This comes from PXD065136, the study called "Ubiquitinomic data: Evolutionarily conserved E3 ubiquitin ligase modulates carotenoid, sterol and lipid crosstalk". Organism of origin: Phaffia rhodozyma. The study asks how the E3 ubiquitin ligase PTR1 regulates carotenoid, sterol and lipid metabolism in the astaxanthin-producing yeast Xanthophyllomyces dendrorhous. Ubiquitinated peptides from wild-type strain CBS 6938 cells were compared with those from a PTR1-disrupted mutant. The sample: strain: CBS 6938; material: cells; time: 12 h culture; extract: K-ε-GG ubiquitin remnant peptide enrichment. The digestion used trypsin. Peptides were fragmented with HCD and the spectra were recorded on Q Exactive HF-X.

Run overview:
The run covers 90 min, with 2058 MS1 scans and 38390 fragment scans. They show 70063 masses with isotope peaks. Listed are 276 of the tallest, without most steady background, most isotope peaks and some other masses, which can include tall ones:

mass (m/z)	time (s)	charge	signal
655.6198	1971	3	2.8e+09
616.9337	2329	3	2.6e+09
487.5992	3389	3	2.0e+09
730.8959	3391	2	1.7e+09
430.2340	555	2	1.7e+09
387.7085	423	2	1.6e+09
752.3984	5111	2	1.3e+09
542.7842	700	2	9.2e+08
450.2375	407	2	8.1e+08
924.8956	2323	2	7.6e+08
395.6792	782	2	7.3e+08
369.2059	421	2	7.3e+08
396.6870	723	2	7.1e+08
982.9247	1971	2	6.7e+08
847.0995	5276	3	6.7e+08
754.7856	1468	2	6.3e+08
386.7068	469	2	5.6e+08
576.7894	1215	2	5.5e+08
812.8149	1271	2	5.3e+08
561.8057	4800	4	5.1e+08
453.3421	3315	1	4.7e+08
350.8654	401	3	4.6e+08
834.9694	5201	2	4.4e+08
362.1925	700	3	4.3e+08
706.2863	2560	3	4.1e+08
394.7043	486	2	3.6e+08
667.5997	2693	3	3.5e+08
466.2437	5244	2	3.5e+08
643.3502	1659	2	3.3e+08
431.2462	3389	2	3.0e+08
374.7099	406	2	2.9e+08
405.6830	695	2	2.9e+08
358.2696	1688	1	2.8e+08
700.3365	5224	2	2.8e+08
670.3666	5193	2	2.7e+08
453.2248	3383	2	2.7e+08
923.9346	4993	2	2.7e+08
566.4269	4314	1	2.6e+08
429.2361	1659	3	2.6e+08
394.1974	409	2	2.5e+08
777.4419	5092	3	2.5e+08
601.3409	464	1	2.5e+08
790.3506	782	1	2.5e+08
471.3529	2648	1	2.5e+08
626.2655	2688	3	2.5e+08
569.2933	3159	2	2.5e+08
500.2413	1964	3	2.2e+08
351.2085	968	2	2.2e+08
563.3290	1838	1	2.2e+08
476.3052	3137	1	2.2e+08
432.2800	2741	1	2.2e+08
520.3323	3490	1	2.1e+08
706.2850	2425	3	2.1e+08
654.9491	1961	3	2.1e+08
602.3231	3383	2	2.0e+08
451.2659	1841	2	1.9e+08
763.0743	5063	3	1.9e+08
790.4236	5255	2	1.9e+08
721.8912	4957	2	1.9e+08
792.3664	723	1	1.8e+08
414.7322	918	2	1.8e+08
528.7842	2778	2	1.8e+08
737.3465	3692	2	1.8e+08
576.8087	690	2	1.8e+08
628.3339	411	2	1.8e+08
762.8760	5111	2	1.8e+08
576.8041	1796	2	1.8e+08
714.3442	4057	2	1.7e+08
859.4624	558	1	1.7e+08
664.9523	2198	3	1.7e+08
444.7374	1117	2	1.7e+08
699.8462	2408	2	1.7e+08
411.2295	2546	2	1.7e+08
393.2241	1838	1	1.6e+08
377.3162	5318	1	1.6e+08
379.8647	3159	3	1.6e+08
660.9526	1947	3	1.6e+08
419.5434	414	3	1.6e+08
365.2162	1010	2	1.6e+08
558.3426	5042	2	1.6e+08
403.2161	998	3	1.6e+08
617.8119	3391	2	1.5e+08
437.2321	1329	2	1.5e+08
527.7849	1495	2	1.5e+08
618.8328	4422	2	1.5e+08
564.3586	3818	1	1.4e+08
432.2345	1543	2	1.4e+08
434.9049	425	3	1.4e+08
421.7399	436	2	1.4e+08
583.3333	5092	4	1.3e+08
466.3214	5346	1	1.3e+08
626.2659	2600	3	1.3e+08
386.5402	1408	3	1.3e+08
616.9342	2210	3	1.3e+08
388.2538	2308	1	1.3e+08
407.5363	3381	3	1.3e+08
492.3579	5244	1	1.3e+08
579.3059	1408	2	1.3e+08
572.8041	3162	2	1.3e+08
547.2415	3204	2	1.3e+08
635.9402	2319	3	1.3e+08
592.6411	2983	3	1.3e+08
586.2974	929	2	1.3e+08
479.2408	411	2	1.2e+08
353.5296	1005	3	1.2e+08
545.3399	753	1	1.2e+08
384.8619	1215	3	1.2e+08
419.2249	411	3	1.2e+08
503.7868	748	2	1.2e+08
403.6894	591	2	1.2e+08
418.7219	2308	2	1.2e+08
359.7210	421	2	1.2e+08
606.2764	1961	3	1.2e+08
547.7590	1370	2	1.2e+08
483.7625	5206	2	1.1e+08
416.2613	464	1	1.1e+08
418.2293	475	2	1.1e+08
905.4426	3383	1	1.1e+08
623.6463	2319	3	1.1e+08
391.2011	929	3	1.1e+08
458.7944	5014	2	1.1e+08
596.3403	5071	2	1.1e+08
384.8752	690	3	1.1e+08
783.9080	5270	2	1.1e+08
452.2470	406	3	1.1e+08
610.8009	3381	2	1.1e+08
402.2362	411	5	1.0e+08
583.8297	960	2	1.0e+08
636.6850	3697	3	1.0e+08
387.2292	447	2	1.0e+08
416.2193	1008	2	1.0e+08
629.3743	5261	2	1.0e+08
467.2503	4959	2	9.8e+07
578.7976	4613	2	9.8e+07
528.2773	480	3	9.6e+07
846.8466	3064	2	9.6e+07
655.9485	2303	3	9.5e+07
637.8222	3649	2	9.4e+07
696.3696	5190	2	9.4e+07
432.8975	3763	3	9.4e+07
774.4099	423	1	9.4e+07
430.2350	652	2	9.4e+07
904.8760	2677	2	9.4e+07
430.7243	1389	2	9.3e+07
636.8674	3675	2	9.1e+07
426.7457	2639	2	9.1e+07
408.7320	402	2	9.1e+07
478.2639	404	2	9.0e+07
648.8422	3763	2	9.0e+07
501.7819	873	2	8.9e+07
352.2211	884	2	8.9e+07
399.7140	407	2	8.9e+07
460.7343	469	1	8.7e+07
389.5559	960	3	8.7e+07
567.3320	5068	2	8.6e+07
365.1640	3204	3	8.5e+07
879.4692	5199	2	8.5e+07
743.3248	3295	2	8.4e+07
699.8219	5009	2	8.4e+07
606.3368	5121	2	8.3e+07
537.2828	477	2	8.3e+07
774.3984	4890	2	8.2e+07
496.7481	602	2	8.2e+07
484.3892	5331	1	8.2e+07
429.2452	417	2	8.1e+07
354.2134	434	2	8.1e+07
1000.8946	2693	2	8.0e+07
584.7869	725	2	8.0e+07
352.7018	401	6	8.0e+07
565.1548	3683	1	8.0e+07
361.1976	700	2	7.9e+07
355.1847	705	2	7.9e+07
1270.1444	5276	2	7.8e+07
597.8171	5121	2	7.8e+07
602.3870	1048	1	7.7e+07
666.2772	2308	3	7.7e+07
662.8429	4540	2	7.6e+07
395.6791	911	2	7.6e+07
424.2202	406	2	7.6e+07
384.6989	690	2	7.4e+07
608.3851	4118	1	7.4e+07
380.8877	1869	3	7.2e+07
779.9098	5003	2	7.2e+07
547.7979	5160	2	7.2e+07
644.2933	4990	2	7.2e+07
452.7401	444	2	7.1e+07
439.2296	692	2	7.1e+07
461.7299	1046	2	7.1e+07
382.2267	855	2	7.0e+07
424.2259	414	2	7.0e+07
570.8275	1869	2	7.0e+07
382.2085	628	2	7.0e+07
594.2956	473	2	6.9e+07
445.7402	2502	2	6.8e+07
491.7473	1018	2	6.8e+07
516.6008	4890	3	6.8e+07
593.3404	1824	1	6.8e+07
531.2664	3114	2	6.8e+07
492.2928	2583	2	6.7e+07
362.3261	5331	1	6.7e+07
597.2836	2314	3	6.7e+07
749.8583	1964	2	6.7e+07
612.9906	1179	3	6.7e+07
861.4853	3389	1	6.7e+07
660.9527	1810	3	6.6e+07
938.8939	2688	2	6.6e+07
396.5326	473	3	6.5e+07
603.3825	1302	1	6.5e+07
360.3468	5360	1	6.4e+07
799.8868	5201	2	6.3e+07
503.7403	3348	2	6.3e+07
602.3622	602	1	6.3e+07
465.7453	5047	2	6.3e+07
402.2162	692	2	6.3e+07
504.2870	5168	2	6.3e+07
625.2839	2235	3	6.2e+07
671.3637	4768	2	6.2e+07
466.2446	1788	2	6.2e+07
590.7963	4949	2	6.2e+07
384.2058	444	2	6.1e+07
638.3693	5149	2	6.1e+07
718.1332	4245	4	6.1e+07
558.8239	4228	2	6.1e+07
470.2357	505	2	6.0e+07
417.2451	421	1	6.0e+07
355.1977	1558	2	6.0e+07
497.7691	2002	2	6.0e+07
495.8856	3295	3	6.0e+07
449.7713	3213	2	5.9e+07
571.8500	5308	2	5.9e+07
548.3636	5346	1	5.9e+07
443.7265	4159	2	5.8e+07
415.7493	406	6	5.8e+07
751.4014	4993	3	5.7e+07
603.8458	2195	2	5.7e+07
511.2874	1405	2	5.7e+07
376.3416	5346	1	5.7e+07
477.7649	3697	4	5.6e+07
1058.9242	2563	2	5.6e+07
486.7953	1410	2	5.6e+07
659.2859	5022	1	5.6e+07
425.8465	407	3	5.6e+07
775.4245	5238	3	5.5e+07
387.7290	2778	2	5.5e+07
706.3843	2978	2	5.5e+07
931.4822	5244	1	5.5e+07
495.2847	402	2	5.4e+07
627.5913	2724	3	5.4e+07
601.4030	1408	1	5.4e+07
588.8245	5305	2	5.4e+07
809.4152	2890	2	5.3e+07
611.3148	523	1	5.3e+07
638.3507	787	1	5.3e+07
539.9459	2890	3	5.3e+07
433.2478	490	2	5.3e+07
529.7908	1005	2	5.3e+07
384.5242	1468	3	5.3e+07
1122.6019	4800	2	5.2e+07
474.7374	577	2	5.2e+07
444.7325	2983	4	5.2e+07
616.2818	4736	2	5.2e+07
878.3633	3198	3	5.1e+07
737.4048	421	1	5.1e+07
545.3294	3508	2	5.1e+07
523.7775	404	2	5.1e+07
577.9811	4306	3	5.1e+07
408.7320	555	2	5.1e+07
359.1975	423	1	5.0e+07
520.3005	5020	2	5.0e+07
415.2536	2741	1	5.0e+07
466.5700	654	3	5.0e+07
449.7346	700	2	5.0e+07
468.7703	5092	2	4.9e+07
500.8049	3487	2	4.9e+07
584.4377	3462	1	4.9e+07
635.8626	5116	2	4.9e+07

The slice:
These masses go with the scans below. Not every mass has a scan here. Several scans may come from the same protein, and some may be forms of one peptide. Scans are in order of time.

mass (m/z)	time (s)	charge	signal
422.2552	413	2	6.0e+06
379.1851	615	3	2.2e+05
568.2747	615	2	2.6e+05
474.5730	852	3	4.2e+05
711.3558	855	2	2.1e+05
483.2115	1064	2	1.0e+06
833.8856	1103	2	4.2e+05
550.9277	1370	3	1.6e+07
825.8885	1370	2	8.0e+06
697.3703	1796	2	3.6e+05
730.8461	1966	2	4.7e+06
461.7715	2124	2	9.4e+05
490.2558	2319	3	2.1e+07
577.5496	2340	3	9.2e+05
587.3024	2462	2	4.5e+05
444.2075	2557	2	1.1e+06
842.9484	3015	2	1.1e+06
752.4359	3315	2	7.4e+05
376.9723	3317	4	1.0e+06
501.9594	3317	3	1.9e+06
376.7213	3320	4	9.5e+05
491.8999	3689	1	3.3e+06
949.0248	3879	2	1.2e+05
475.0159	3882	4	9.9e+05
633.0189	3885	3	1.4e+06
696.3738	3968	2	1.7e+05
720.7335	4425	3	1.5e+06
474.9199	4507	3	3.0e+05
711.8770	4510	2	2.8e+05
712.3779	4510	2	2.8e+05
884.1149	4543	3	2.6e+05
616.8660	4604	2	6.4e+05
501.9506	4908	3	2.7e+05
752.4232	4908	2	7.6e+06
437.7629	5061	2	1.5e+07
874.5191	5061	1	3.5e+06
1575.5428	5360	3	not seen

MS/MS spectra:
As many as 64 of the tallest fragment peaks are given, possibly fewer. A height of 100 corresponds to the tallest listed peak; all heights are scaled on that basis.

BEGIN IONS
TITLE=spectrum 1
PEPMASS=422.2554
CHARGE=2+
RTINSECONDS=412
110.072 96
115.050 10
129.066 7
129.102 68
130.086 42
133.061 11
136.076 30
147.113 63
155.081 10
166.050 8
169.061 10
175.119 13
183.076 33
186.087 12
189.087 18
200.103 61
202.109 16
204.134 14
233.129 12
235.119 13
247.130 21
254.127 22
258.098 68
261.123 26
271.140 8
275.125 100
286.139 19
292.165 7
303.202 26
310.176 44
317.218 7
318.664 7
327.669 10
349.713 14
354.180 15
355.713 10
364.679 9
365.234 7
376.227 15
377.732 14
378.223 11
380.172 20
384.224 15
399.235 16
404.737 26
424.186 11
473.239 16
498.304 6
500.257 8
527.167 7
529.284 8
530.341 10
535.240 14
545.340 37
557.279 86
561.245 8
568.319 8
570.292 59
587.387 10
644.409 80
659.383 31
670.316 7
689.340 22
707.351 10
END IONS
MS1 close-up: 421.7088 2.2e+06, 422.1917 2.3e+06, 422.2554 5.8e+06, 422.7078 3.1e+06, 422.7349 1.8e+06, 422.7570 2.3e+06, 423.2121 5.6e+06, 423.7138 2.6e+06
First choice: AQVK[GG]GVK [secure]
Protein: SNARE protein Syntaxin 1 and related proteins (A0A0F7SM34, Phaffia rhodozyma)
Fragment ions:
129.102 → y1-H2O+
130.086 → y1-NH3+
147.113 → y1+
183.076 → b2-NH3+
200.103 → b2+
303.202 → y3+
378.223 → y6-NH3++
399.235 → VK[GG]G internal
498.304 → VK[GG]GV internal
545.340 → y4+
644.409 → y5+

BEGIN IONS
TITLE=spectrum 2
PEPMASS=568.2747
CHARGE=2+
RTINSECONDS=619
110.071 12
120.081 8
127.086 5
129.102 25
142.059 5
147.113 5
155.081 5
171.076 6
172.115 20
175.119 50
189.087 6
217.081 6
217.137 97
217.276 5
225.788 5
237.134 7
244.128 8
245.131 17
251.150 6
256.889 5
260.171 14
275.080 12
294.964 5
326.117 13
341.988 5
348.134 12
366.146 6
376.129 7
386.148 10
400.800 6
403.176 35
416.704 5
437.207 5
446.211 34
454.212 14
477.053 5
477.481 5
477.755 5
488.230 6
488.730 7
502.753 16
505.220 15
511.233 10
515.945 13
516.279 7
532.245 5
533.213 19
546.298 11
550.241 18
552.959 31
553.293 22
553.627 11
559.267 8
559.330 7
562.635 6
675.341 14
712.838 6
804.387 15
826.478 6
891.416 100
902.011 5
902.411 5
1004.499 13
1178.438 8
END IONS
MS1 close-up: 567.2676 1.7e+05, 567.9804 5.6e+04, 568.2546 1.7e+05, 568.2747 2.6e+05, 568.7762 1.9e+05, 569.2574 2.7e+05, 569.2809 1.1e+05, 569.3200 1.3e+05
First choice: MLSEENKER [secure]
Protein: Tom7-domain-containing protein (A0A0F7SIN3, Phaffia rhodozyma)
Fragment ions:
175.119 → y1+
189.087 → SE-CO internal
217.081 → SE internal
217.137 → a2+
245.131 → b2+
437.207 → y7-H2O++
446.211 → y7++
502.753 → y8++
546.298 → y4+
559.267 → prec-H2O++
675.341 → y5+
804.387 → y6+
891.416 → y7+
1004.499 → y8+

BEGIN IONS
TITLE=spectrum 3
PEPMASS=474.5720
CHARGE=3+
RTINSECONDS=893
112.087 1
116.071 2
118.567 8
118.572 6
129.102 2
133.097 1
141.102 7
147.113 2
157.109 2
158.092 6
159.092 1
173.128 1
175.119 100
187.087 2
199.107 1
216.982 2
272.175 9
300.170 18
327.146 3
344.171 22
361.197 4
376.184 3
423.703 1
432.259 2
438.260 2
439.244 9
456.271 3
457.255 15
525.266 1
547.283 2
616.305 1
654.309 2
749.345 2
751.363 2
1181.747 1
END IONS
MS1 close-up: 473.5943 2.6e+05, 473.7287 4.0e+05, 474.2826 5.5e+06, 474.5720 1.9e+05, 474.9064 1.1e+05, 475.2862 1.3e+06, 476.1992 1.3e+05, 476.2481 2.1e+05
First choice: NQK[GG]VSPESQYK [probable]
Protein: Clavaminate synthase-like protein (A0A0F7SP63, Phaffia rhodozyma)
Fragment ions:
129.102 → y1-H2O+
147.113 → y1+
376.184 → y6++
457.255 → a3+
525.266 → y4+
654.309 → y5+
751.363 → y6+

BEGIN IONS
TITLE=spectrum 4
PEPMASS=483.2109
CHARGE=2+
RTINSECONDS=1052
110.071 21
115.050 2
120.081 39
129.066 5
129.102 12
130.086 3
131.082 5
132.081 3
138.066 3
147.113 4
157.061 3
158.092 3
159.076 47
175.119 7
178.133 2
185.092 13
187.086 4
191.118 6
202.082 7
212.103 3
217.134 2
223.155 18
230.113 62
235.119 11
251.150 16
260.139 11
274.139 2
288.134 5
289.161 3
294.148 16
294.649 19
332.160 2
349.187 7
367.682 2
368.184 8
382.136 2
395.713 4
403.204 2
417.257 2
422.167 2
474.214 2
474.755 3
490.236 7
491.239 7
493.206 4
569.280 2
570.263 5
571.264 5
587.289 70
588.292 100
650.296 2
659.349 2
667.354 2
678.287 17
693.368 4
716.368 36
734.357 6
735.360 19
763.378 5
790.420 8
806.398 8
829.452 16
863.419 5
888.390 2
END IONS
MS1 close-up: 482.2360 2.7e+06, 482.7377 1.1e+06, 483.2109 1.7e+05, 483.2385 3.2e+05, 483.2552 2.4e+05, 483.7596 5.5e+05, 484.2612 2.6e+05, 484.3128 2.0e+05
First choice: TWGQAC[Carbamidomethyl]DK [probable]
Protein: Uncharacterized protein (A0A0F7SSN0, Phaffia rhodozyma)
Fragment ions:
129.102 → y1-H2O+
130.086 → y1-NH3+
147.113 → y1+
260.139 → a2+
288.134 → b2+
422.167 → y3+
493.206 → y4+
678.287 → y6+
Likely co-fragmented peptide: HLGLQEGGR/2 at m/z 483.76, with y1+ 175.119, b2+ 251.150, y3+ 289.161, y6+ 659.349, y7+ 716.368, y8+ 829.452

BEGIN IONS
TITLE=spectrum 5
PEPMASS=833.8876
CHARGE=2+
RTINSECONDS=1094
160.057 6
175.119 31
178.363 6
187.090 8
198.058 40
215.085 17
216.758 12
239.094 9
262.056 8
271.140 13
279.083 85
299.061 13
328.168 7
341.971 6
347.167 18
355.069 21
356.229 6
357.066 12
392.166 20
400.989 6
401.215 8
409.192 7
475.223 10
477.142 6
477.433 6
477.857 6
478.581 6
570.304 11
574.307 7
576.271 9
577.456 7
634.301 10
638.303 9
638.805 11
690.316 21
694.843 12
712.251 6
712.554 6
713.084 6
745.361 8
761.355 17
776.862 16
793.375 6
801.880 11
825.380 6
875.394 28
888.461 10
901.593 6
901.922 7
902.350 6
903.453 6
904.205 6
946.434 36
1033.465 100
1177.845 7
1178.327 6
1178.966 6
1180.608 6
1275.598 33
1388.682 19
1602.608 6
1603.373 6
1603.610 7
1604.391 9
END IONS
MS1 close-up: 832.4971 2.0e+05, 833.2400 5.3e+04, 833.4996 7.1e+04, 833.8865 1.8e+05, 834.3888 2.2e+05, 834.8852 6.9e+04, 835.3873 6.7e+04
First choice: MM[Oxidation]IK[GG]SANANTQGDR [favoured] / M[Oxidation]MIK[GG]SANANTQGDR [outside chance]
Protein: SNARE protein Syntaxin 1 and related proteins (A0A0F7SM34, Phaffia rhodozyma)
Fragment ions for the first candidate:
175.119 → y1+
215.085 → b2-CH4SO+
279.083 → b2+
328.168 → b3-CH4SO+
347.167 → y3+
356.229 → IK[GG] internal
392.166 → b3+
401.215 → K[GG]SA internal
475.223 → y4+
570.304 → b4-CH4SO+
576.271 → y5+
634.301 → b4+
638.303 → y11++
638.805 → y11++ M+1
690.316 → y6+
694.843 → y12++
761.355 → y7+
801.880 → prec-CH4SO++
825.380 → prec-NH3++
875.394 → y8+
946.434 → y9+
1033.465 → y10+
1275.598 → y11+
1388.682 → y12+

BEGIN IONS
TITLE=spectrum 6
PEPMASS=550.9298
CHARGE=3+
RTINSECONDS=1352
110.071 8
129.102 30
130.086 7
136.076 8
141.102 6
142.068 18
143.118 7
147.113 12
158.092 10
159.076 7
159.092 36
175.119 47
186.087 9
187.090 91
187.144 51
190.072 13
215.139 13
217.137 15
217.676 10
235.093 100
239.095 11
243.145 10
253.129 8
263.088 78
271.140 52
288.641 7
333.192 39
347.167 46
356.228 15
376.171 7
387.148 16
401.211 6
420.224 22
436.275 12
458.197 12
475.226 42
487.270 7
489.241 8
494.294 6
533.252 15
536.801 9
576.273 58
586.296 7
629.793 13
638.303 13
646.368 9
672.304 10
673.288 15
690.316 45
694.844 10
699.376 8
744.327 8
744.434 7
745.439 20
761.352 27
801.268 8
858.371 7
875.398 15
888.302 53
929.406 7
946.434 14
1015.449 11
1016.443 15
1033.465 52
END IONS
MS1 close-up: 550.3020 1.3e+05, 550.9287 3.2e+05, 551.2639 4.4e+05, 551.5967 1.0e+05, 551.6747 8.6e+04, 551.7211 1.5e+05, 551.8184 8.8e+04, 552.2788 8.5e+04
First choice: MMIK[GG]SANANTQGDR [secure]
Protein: SNARE protein Syntaxin 1 and related proteins (A0A0F7SM34, Phaffia rhodozyma)
Fragment ions:
158.092 → y1-NH3+
159.076 → SA internal
175.119 → y1+
186.087 → AN internal
235.093 → a2+
263.088 → b2+
288.641 → y5++
347.167 → y3+
356.228 → IK[GG] internal
376.171 → b3+
401.211 → K[GG]SA internal
458.197 → y4-NH3+
475.226 → y4+
487.270 → MIK[GG] internal
576.273 → y5+
629.793 → y11-NH3++
638.303 → y11++
672.304 → y6-H2O+
673.288 → y6-NH3+
690.316 → y6+
694.844 → y12++
744.327 → y7-NH3+
761.352 → y7+
858.371 → y8-NH3+
875.398 → y8+
929.406 → y9-NH3+
946.434 → y9+
1015.449 → y10-H2O+
1016.443 → y10-NH3+
1033.465 → y10+

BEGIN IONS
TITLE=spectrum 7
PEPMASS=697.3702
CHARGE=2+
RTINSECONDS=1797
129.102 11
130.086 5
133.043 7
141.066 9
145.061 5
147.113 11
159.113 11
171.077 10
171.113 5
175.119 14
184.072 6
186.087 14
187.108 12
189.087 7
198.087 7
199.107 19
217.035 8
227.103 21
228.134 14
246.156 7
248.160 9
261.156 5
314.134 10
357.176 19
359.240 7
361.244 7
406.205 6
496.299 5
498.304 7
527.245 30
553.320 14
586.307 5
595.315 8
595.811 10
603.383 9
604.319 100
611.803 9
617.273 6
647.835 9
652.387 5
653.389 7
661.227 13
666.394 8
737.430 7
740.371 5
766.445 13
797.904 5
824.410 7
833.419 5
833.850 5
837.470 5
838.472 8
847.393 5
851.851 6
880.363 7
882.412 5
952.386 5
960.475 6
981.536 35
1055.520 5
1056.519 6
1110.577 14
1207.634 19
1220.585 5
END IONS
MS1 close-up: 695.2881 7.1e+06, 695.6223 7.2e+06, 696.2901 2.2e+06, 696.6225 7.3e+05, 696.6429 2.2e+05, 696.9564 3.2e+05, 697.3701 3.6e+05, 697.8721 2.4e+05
First choice: VSPESQYK[GG]LTK [secure]
Protein: Clavaminate synthase-like protein (A0A0F7SP63, Phaffia rhodozyma)
Fragment ions:
129.102 → y1-H2O+
130.086 → y1-NH3+
147.113 → y1+
159.113 → a2+
187.108 → b2+
248.160 → y2+
314.134 → SPE internal
361.244 → y3+
595.315 → y9-H2O++
595.811 → y9-NH3++
603.383 → y4+
604.319 → y9++
647.835 → y10++
766.445 → y5+
847.393 → PESQYK[GG] internal
981.536 → y7+
1110.577 → y8+
1207.634 → y9+

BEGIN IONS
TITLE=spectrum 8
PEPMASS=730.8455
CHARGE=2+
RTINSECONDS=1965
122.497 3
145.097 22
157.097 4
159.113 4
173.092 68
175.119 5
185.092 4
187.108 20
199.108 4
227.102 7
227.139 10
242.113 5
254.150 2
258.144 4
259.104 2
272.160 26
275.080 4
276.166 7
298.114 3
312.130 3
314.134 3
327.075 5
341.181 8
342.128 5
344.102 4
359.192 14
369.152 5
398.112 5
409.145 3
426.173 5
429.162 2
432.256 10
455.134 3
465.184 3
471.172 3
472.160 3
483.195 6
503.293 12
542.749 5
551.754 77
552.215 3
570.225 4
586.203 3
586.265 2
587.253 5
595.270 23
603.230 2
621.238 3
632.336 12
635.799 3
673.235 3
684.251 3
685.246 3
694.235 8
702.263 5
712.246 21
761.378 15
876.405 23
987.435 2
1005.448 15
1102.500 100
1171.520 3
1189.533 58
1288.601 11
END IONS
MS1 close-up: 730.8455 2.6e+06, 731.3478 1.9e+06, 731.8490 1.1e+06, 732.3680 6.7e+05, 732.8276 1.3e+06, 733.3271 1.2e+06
First choice: TAVSPEDEEAGVTR [secure]
Protein: Clavaminate synthase-like protein (A0A0F7SP63, Phaffia rhodozyma)
Fragment ions:
145.097 → a2+
157.097 → GV internal
159.113 → VS-CO internal
173.092 → b2+
175.119 → y1+
185.092 → SP internal
187.108 → VS internal
199.108 → PE-CO internal
227.102 → PE internal
254.150 → b3-H2O+
258.144 → AVS internal
272.160 → b3+
276.166 → y2+
314.134 → SPE internal
341.181 → b4-H2O+
342.128 → PED internal
359.192 → b4+
429.162 → SPED internal
432.256 → y4+
471.172 → PEDE internal
503.293 → y5+
542.749 → y10-H2O++
551.754 → y10++
586.265 → y11-H2O++
595.270 → y11++
632.336 → y6+
635.799 → y12-H2O++
761.378 → y7+
876.405 → y8+
987.435 → y9-H2O+
1005.448 → y9+
1102.500 → y10+
1171.520 → y11-H2O+
1189.533 → y11+
1288.601 → y12+

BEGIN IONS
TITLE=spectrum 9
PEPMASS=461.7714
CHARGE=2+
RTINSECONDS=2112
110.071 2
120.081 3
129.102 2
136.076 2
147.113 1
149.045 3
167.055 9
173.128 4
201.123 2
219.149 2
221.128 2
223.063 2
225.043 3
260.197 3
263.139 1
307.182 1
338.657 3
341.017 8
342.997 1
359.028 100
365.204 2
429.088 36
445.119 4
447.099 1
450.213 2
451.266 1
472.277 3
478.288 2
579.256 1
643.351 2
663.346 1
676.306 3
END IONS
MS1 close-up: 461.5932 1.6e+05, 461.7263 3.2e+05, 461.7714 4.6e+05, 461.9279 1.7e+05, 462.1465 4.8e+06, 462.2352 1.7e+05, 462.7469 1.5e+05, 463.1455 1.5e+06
First choice: SILHPDLK [probable]
Protein: Clavaminate synthase-like protein (A0A0F7SP63, Phaffia rhodozyma)
Fragment ions:
110.071 → Imm-H
129.102 → y1-H2O+
147.113 → y1+
173.128 → a2+
201.123 → b2+
260.197 → y2+
451.266 → b4+
472.277 → y4+
663.346 → b6+

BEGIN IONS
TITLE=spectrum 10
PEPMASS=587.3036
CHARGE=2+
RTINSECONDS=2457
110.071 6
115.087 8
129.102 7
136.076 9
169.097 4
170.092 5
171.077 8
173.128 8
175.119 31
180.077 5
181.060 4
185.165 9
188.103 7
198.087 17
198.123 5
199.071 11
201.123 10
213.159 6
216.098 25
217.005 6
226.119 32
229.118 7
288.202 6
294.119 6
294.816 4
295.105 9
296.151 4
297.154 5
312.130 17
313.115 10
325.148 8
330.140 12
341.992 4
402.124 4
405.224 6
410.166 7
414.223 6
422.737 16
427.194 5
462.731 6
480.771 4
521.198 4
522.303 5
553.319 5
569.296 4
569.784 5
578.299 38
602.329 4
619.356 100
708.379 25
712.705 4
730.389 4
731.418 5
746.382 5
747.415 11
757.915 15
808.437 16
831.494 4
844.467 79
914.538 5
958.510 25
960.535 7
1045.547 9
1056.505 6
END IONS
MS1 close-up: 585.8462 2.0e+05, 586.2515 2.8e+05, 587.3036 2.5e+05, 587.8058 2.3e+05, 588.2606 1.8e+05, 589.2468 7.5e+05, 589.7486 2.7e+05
First choice: QSNPQPSFIR [secure]
Protein: Tom7-domain-containing protein (A0A0F7SIN3, Phaffia rhodozyma)
Fragment ions:
175.119 → y1+
188.103 → a2+
198.087 → b2-H2O+
198.123 → PQ-CO internal
199.071 → b2-NH3+
216.098 → b2+
226.119 → PQ internal
288.202 → y2+
312.130 → b3-H2O+
313.115 → b3-NH3+
330.140 → b3+
410.166 → b4-NH3+
414.223 → y7-NH3++
422.737 → y7++
427.194 → b4+
522.303 → y4+
578.299 → prec-H2O++
602.329 → y5-NH3+
619.356 → y5+
730.389 → y6-NH3+
747.415 → y6+
844.467 → y7+
958.510 → y8+
1045.547 → y9+

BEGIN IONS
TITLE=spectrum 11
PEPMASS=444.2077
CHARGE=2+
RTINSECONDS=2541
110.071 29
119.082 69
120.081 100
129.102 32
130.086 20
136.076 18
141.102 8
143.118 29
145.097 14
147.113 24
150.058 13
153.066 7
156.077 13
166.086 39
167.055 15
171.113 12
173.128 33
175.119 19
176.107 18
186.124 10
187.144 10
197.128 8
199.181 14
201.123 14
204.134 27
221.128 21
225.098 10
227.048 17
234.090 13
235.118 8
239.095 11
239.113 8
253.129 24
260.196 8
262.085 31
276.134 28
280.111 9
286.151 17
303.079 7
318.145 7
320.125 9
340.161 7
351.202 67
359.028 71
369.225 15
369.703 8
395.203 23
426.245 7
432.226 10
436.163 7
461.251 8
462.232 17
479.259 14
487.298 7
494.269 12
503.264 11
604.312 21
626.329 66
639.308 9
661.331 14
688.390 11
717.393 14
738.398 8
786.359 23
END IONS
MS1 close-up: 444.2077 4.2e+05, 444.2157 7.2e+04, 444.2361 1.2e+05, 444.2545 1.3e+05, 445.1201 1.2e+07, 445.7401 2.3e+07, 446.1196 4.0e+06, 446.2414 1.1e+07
First choice: TC[Carbamidomethyl]FQFGK [secure]
Protein: Uncharacterized conserved protein (Neuroblastoma-amplified protein) (A0A0F7SH56, Phaffia rhodozyma)
Fragment ions:
120.081 → Imm-F
129.102 → y1-H2O+
130.086 → y1-NH3+
147.113 → y1+
186.124 → y2-H2O+
204.134 → y2+
234.090 → a2+
262.085 → b2+
351.202 → y3+
436.163 → C[Carbamidomethyl]FQ internal
461.251 → y4-H2O+
462.232 → y4-NH3+
479.259 → y4+
626.329 → y5+
786.359 → y6+

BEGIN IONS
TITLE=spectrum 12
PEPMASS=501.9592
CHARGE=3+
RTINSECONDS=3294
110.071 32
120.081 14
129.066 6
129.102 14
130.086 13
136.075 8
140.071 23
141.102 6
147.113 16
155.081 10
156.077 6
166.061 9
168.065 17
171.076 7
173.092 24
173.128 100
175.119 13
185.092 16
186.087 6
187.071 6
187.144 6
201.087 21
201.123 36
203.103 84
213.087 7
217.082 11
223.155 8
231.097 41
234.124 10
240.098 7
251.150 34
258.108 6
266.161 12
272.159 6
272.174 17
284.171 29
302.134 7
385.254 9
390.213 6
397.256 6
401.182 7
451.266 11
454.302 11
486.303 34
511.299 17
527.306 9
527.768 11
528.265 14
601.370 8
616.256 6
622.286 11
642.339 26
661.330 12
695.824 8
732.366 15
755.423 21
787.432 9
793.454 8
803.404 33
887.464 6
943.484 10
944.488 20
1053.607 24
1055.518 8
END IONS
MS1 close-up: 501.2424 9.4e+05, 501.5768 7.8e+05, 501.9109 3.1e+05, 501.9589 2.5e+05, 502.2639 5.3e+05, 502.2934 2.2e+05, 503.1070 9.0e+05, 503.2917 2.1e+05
Relative to scan 9, the neutral mass is about 581.33 Da heavier. Recurring here: scan 9's b2+ and b4+. Moved by the same mass: scan 9's y4+ to 1053.607 (y8+ here).
First choice: SILHPDLK[GG]TIPR [secure]
Protein: Clavaminate synthase-like protein (A0A0F7SP63, Phaffia rhodozyma)
Fragment ions:
110.071 → Imm-H
173.128 → a2+
175.119 → y1+
201.123 → b2+
272.174 → y2+
385.254 → y3+
451.266 → b4+
486.303 → y4+
527.306 → y8++
1053.607 → y8+
Likely co-fragmented peptide: TEAEQGMLMNLHK/3 at m/z 501.24, with y1+ 147.113, b2+ 231.097, y2+ 284.171, b3+ 302.134, y3+ 397.256, y4+ 511.299, b6+ 616.256, y5+ 642.339, y6+ 755.423, y8+ 943.484

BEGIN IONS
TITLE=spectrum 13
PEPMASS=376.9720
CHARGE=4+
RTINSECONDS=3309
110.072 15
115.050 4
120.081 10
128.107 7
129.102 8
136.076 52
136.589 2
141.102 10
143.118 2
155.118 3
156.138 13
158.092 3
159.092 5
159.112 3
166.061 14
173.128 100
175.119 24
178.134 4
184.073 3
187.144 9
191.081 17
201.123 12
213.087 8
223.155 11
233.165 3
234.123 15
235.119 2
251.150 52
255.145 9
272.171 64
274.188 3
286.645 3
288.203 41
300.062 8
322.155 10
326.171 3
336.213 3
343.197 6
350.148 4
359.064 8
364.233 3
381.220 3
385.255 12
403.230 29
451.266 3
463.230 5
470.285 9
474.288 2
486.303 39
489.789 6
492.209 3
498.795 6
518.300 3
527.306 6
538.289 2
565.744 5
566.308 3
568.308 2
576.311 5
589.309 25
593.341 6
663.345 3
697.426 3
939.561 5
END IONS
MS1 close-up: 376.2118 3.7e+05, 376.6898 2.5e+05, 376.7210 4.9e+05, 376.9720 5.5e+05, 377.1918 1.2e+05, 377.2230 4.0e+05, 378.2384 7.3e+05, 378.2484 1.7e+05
First choice: SILHPDLK[GG]TIPR at M+1 [secure]
Protein: Clavaminate synthase-like protein (A0A0F7SP63, Phaffia rhodozyma)
Fragment ions:
110.072 → Imm-H
136.589 → y2++
158.092 → y1-NH3+
173.128 → a2+
175.119 → y1+
201.123 → b2+
255.145 → y2-NH3+
272.171 → y2+
326.171 → PDL internal
350.148 → HPD internal
364.233 → ILH internal
385.255 → y3+
451.266 → b4+
463.230 → LHPD internal
486.303 → y4+
518.300 → y8-H2O++
527.306 → y8++
568.308 → PDLK[GG] internal
663.345 → b6+

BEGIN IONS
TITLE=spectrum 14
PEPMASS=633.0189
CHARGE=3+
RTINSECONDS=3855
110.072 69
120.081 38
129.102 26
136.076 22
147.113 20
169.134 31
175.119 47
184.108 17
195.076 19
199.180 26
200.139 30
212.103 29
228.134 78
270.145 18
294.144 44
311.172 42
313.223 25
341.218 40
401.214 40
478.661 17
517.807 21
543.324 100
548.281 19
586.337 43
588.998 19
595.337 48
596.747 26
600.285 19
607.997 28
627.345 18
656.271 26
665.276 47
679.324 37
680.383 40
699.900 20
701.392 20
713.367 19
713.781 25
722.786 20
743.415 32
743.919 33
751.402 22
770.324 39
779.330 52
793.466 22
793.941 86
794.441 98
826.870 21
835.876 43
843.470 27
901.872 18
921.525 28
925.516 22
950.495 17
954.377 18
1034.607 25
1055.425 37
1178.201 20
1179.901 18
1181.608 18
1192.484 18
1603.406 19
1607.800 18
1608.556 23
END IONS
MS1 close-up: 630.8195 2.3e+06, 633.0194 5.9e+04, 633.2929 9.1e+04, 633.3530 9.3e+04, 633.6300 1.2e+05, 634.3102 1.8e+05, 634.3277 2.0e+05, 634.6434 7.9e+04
First choice: NPVTSNLHLQIHPSAIR [secure]
Protein: Clavaminate synthase-like protein (A0A0F7SP63, Phaffia rhodozyma)
Fragment ions:
110.072 → Imm-H
175.119 → y1+
184.108 → a2+
195.076 → b2-NH3+
212.103 → b2+
294.144 → b3-NH3+
311.172 → b3+
517.807 → y9++
543.324 → y5+
586.337 → y10++
627.345 → prec-NH3+++
680.383 → y6+
699.900 → y12++
743.415 → y13++
743.919 → y13++ M+1
793.466 → y7+
793.941 → y14++
794.441 → y14++ M+1
843.470 → y15++
921.525 → y8+
1034.607 → y9+
Likely co-fragmented peptide: NLLLVLHSSNR/2 at m/z 633.37, with b2+ 228.134, b3+ 341.218, y5+ 600.285, y6+ 713.367, y8+ 925.516

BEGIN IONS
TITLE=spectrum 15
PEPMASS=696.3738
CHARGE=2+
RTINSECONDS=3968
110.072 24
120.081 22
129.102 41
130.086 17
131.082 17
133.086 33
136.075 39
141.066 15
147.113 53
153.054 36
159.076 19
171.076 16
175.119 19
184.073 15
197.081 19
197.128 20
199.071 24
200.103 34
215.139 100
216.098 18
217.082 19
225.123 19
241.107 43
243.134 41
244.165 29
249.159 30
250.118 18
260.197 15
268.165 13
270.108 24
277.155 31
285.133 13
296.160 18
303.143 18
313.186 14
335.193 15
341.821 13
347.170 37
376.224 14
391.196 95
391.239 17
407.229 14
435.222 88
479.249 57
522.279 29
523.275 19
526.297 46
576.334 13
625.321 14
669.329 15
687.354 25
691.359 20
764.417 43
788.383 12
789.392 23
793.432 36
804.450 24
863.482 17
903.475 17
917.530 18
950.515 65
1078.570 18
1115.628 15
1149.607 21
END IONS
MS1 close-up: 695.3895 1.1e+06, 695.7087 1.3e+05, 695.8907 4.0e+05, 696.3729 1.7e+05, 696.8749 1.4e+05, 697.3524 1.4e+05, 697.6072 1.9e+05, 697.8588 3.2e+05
First choice: ELAQSVK[GG]MMIK [secure]
Protein: SNARE protein Syntaxin 1 and related proteins (A0A0F7SM34, Phaffia rhodozyma)
Fragment ions:
129.102 → y1-H2O+
130.086 → y1-NH3+
147.113 → y1+
215.139 → a2+
225.123 → b2-H2O+
243.134 → b2+
260.197 → y2+
296.160 → b3-H2O+
313.186 → LAQ internal
391.239 → y3+
522.279 → y4+
764.417 → y5+
863.482 → y6+
950.515 → y7+
1078.570 → y8+
1149.607 → y9+

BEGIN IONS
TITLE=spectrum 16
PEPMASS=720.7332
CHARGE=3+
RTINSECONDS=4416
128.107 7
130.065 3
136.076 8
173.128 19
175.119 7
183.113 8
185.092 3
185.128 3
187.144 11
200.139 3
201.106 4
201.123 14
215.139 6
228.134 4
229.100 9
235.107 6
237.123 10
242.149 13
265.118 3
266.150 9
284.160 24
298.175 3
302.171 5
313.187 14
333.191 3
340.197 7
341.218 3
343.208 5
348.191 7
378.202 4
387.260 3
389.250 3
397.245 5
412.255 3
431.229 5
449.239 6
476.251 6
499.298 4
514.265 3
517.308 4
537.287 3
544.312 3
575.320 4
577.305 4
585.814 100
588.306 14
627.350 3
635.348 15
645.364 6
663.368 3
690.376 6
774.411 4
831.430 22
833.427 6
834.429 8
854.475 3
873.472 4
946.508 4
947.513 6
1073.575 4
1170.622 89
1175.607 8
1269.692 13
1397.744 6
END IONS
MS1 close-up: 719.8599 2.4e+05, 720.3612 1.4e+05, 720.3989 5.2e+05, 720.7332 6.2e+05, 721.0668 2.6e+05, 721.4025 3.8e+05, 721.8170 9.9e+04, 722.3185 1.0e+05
First choice: VTTLYALQVPK[GG]GEQQTLR at M+1 [secure]
Protein: Clavaminate synthase-like protein (A0A0F7SP63, Phaffia rhodozyma)
Fragment ions:
136.076 → Imm-Y
173.128 → a2+
175.119 → y1+
183.113 → b2-H2O+
185.128 → AL internal
187.144 → TL-CO internal
200.139 → QV-CO internal
201.123 → b2+
215.139 → TL internal
228.134 → QV internal
235.107 → YA internal
242.149 → LQ internal
284.160 → b3-H2O+
302.171 → b3+
313.187 → ALQ internal
340.197 → PK[GG] internal
341.218 → LQV internal
348.191 → LYA internal
378.202 → TLY internal
389.250 → y3+
397.245 → b4-H2O+
412.255 → ALQV internal
449.239 → TLYA internal
476.251 → YALQ internal
499.298 → y4-H2O+
517.308 → y4+
537.287 → y8++
577.305 → y9-NH3++
585.814 → y9++
627.350 → y5-H2O+
635.348 → y10++
645.364 → y5+
690.376 → y11-H2O++
774.411 → y6+
831.430 → y7+
873.472 → b8-NH3+
1073.575 → y8+
1170.622 → y9+
1269.692 → y10+
1397.744 → y11+

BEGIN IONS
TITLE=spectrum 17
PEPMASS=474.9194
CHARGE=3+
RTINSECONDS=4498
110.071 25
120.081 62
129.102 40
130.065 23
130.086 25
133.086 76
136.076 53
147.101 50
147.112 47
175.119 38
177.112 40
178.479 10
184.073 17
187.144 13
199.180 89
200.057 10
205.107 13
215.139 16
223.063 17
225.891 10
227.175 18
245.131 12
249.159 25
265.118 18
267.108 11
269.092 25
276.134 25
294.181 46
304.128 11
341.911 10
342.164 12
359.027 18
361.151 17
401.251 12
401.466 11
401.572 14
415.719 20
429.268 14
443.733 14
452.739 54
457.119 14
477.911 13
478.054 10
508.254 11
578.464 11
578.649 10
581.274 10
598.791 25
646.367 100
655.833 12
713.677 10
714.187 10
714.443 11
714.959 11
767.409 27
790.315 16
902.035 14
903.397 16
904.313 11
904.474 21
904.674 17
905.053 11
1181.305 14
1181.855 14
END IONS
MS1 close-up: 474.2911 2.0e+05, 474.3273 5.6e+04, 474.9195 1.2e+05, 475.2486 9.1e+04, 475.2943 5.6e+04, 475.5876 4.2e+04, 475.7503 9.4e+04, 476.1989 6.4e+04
First choice: LLYEHSC[Carbamidomethyl]LLFK [secure]
Protein: Clavaminate synthase-like protein (A0A0F7SP63, Phaffia rhodozyma)
Fragment ions:
110.071 → Imm-H
120.081 → Imm-F
129.102 → y1-H2O+
130.086 → y1-NH3+
136.076 → Imm-Y
147.112 → y1+
199.180 → a2+
227.175 → b2+
294.181 → y2+
361.151 → SC[Carbamidomethyl]L internal
443.733 → y7-H2O++
452.739 → y7++
508.254 → y8-H2O++
598.791 → y9++
767.409 → y6+
903.397 → b7+
904.474 → y7+

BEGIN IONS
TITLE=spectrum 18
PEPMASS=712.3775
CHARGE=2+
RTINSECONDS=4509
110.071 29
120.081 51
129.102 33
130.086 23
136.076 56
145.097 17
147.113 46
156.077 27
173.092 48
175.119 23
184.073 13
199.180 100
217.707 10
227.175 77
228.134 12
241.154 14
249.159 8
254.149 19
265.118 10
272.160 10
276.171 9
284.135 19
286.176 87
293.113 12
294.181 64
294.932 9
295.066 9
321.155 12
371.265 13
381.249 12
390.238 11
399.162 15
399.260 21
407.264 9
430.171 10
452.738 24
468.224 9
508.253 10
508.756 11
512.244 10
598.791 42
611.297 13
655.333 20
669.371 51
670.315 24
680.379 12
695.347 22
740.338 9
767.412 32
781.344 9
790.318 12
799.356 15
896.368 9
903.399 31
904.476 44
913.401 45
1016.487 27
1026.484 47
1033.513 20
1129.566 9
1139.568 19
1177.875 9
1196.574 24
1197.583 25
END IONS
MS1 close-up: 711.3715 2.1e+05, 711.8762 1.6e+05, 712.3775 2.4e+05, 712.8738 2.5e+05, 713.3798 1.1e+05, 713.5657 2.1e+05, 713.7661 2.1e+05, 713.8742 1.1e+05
First choice: LLYEHSC[Carbamidomethyl]LLFK at M+1 [secure]
Protein: Clavaminate synthase-like protein (A0A0F7SP63, Phaffia rhodozyma)
Fragment ions:
110.071 → Imm-H
120.081 → Imm-F
129.102 → y1-H2O+
130.086 → y1-NH3+
136.076 → Imm-Y
147.113 → y1+
199.180 → a2+
227.175 → b2+
265.118 → YE-CO internal
276.171 → y2-H2O+
293.113 → YE internal
294.181 → y2+
390.238 → b3+
407.264 → y3+
430.171 → YEH internal
452.738 → y7++
508.253 → y8-H2O++
508.756 → y8-H2O++ M+1
598.791 → y9++
655.333 → y10++
680.379 → y5+
767.412 → y6+
903.399 → b7+
904.476 → y7+
1016.487 → b8+
1033.513 → y8+
1129.566 → b9+
1196.574 → y9+
1197.583 → y9+ M+1

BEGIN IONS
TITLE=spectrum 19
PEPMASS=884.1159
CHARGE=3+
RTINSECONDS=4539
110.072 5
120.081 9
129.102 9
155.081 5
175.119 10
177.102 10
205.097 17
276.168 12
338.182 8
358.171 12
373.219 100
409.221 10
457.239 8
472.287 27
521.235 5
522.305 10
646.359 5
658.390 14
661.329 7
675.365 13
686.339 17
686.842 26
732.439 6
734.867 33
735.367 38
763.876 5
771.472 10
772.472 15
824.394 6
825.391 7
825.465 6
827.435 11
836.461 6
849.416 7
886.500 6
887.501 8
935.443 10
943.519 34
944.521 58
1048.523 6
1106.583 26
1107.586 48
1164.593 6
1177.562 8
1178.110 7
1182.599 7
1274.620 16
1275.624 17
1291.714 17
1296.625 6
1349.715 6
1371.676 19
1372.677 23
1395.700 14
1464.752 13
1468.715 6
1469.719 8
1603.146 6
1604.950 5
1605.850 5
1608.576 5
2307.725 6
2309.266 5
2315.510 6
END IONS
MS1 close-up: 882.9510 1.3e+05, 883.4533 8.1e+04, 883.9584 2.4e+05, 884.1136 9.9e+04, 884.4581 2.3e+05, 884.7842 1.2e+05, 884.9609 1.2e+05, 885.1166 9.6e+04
First choice: SLHAISLNSTTGPPPELSSQVEETR [secure]
Protein: SNARE protein Syntaxin 1 and related proteins (A0A0F7SM34, Phaffia rhodozyma)
Fragment ions:
110.072 → Imm-H
175.119 → y1+
276.168 → y2+
338.182 → b3+
409.221 → b4+
522.305 → b5+
686.339 → y12++
686.842 → y12++ M+1
734.867 → y13++
735.367 → y13++ M+1
836.461 → b8+
935.443 → y8+
1048.523 → y9+
1107.586 → b11-H2O+
1164.593 → b12-H2O+
1177.562 → y10+
1182.599 → b12+
1274.620 → y11+
1275.624 → y11+ M+1
1371.676 → y12+
1372.677 → y12+ M+1
1468.715 → y13+
1469.719 → y13+ M+1

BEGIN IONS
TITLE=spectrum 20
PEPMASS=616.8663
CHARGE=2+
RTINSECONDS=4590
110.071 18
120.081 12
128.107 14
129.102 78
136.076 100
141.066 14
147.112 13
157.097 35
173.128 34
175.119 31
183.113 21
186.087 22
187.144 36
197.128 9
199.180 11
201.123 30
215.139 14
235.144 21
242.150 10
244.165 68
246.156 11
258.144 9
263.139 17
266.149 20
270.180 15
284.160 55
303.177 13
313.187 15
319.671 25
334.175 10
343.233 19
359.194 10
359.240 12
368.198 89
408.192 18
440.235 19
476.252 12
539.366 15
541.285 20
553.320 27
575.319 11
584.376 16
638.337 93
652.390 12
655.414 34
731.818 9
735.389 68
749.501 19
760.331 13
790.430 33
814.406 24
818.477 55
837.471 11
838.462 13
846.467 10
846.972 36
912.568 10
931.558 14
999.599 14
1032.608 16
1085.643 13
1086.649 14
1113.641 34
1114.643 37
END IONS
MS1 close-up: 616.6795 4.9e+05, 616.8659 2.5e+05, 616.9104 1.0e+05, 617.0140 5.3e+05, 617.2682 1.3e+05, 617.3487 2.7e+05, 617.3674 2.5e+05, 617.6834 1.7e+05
First choice: VTTLYALQVPK [secure]
Protein: Clavaminate synthase-like protein (A0A0F7SP63, Phaffia rhodozyma)
Fragment ions:
129.102 → y1-H2O+
136.076 → Imm-Y
147.112 → y1+
173.128 → a2+
183.113 → b2-H2O+
201.123 → b2+
244.165 → y2+
284.160 → b3-H2O+
313.187 → ALQ internal
343.233 → y3+
476.252 → YALQ internal
584.376 → y5+
655.414 → y6+
818.477 → y7+
931.558 → y8+
1032.608 → y9+

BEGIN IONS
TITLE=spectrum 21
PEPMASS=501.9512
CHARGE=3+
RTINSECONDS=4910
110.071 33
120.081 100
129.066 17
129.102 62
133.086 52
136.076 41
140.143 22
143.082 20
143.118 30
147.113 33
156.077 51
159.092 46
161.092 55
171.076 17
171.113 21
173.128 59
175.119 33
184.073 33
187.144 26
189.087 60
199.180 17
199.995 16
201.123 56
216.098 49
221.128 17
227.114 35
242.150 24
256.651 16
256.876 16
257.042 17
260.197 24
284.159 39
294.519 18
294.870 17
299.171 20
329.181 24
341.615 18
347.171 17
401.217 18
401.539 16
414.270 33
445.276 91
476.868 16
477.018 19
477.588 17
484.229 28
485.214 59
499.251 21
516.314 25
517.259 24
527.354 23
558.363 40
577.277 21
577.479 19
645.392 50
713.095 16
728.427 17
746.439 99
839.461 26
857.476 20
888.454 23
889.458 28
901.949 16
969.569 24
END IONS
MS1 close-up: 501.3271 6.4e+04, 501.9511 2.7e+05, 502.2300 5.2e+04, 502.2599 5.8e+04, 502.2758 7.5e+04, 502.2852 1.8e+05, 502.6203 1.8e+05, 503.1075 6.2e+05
First choice: TSLSQLQTSIGQIK [secure]
Protein: SNARE protein Syntaxin 1 and related proteins (A0A0F7SM34, Phaffia rhodozyma)
Fragment ions:
129.102 → y1-H2O+
147.113 → y1+
161.092 → a2+
171.076 → b2-H2O+
189.087 → b2+
260.197 → y2+
284.159 → b3-H2O+
299.171 → IGQ internal
329.181 → LSQ internal
445.276 → y4+
499.251 → b5-H2O+
517.259 → b5+
558.363 → y5+
645.392 → y6+
728.427 → y7-H2O+
746.439 → y7+
857.476 → y8-NH3+
969.569 → y9-H2O+

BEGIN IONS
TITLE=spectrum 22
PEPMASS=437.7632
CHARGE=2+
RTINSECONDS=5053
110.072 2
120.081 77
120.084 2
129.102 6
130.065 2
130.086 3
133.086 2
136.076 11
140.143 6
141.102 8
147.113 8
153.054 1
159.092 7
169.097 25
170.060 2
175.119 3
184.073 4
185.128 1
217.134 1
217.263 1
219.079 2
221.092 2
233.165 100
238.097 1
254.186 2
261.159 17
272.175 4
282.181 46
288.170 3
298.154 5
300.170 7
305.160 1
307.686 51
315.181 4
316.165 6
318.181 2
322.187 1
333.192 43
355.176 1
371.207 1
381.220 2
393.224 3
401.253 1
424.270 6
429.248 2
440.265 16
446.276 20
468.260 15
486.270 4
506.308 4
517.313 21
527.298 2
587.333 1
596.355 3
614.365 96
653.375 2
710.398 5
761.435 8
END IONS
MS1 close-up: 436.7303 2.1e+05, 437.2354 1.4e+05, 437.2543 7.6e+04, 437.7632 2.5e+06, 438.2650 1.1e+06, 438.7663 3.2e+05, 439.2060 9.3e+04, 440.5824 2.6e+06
First choice: IFPALWK [secure]
Protein: Clavaminate synthase-like protein (A0A0F7SP63, Phaffia rhodozyma)
Fragment ions:
120.081 → Imm-F
129.102 → y1-H2O+
130.086 → y1-NH3+
141.102 → PA-CO internal
147.113 → y1+
159.092 → Imm-W
169.097 → PA internal
185.128 → AL internal
233.165 → a2+
261.159 → b2+
272.175 → LW-CO internal
282.181 → PAL internal
300.170 → LW internal
307.686 → y5++
315.181 → y2-H2O+
316.165 → y2-NH3+
333.192 → y2+
371.207 → ALW internal
381.220 → y6++
401.253 → a4+
429.248 → b4+
446.276 → y3+
468.260 → PALW internal
517.313 → y4+
614.365 → y5+
710.398 → b6-H2O+
761.435 → y6+

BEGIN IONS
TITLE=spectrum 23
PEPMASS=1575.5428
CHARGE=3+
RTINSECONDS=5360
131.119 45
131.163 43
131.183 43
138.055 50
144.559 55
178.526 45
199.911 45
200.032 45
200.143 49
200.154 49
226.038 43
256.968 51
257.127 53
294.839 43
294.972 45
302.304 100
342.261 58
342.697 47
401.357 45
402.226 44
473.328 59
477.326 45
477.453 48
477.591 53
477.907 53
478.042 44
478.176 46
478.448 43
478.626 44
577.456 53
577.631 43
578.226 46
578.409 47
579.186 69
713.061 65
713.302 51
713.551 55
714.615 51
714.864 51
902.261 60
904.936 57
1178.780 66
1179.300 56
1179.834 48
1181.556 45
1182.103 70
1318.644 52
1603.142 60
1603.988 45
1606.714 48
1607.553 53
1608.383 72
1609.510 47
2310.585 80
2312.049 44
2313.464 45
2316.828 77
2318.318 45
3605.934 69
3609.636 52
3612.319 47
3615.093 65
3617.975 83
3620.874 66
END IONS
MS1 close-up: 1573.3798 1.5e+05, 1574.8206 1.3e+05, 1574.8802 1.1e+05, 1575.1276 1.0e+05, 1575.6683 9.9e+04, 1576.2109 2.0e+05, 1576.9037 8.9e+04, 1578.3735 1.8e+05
First choice: unassigned

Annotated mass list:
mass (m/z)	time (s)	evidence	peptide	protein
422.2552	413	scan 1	AQVK[GG]GVK	SNARE protein Syntaxin 1 and related proteins (A0A0F7SM34)
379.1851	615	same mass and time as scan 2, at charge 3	MLSEENKER	Tom7-domain-containing protein (A0A0F7SIN3)
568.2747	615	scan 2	MLSEENKER	Tom7-domain-containing protein (A0A0F7SIN3)
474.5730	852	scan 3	NQK[GG]VSPESQYK	Clavaminate synthase-like protein (A0A0F7SP63)
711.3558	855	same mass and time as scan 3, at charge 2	NQK[GG]VSPESQYK	Clavaminate synthase-like protein (A0A0F7SP63)
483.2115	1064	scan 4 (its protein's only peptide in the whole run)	TWGQAC[Carbamidomethyl]DK	Uncharacterized protein (A0A0F7SSN0) (rests on one peptide)
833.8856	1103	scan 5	MM[Oxidation]IK[GG]SANANTQGDR (site uncertain)	SNARE protein Syntaxin 1 and related proteins (A0A0F7SM34)
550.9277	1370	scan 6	MMIK[GG]SANANTQGDR	SNARE protein Syntaxin 1 and related proteins (A0A0F7SM34)
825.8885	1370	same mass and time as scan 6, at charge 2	MMIK[GG]SANANTQGDR	SNARE protein Syntaxin 1 and related proteins (A0A0F7SM34)
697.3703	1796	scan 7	VSPESQYK[GG]LTK	Clavaminate synthase-like protein (A0A0F7SP63)
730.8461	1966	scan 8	TAVSPEDEEAGVTR	Clavaminate synthase-like protein (A0A0F7SP63)
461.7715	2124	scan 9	SILHPDLK	Clavaminate synthase-like protein (A0A0F7SP63)
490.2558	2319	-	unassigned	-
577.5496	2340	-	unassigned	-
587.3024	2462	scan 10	QSNPQPSFIR	Tom7-domain-containing protein (A0A0F7SIN3)
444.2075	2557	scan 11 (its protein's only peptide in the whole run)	TC[Carbamidomethyl]FQFGK	Uncharacterized conserved protein (Neuroblastoma-amplified protein) (A0A0F7SH56) (rests on one peptide)
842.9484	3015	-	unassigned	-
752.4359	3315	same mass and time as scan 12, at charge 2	SILHPDLK[GG]TIPR	Clavaminate synthase-like protein (A0A0F7SP63)
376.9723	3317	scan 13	SILHPDLK[GG]TIPR at M+1	Clavaminate synthase-like protein (A0A0F7SP63)
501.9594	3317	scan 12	SILHPDLK[GG]TIPR	Clavaminate synthase-like protein (A0A0F7SP63)
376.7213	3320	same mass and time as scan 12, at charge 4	SILHPDLK[GG]TIPR	Clavaminate synthase-like protein (A0A0F7SP63)
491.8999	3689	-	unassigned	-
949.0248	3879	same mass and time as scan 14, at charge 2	NPVTSNLHLQIHPSAIR	Clavaminate synthase-like protein (A0A0F7SP63)
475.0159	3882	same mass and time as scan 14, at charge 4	NPVTSNLHLQIHPSAIR	Clavaminate synthase-like protein (A0A0F7SP63)
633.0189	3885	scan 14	NPVTSNLHLQIHPSAIR	Clavaminate synthase-like protein (A0A0F7SP63)
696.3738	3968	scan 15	ELAQSVK[GG]MMIK	SNARE protein Syntaxin 1 and related proteins (A0A0F7SM34)
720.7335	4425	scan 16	VTTLYALQVPK[GG]GEQQTLR at M+1	Clavaminate synthase-like protein (A0A0F7SP63)
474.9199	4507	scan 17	LLYEHSC[Carbamidomethyl]LLFK	Clavaminate synthase-like protein (A0A0F7SP63)
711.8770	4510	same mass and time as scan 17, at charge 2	LLYEHSC[Carbamidomethyl]LLFK	Clavaminate synthase-like protein (A0A0F7SP63)
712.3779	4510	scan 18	LLYEHSC[Carbamidomethyl]LLFK at M+1	Clavaminate synthase-like protein (A0A0F7SP63)
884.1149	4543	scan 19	SLHAISLNSTTGPPPELSSQVEETR	SNARE protein Syntaxin 1 and related proteins (A0A0F7SM34)
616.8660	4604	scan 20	VTTLYALQVPK	Clavaminate synthase-like protein (A0A0F7SP63)
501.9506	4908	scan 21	TSLSQLQTSIGQIK	SNARE protein Syntaxin 1 and related proteins (A0A0F7SM34)
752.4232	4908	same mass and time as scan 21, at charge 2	TSLSQLQTSIGQIK	SNARE protein Syntaxin 1 and related proteins (A0A0F7SM34)
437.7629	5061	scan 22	IFPALWK	Clavaminate synthase-like protein (A0A0F7SP63)
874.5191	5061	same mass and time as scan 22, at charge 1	IFPALWK	Clavaminate synthase-like protein (A0A0F7SP63)
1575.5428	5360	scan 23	unassigned	-

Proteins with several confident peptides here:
- Scans 1, 5, 6, 15, 19 and 21: 5 peptides of SNARE protein Syntaxin 1 and related proteins (A0A0F7SM34, Phaffia rhodozyma). These scans cover residues 66-125 and 129-135 of its 307 residues.
- Scans 2 and 10: 2 peptides of Tom7-domain-containing protein (A0A0F7SIN3, Phaffia rhodozyma). These scans cover residues 1-9 and 36-45 of its 51 residues.
- Scans 3, 7, 8, 9, 12, 13, 14, 16, 17, 18, 20 and 22: 10 peptides of Clavaminate synthase-like protein (A0A0F7SP63, Phaffia rhodozyma). These scans cover residues 46-70, 92-103, 137-150, 168-185 and 270-293 of its 398 residues.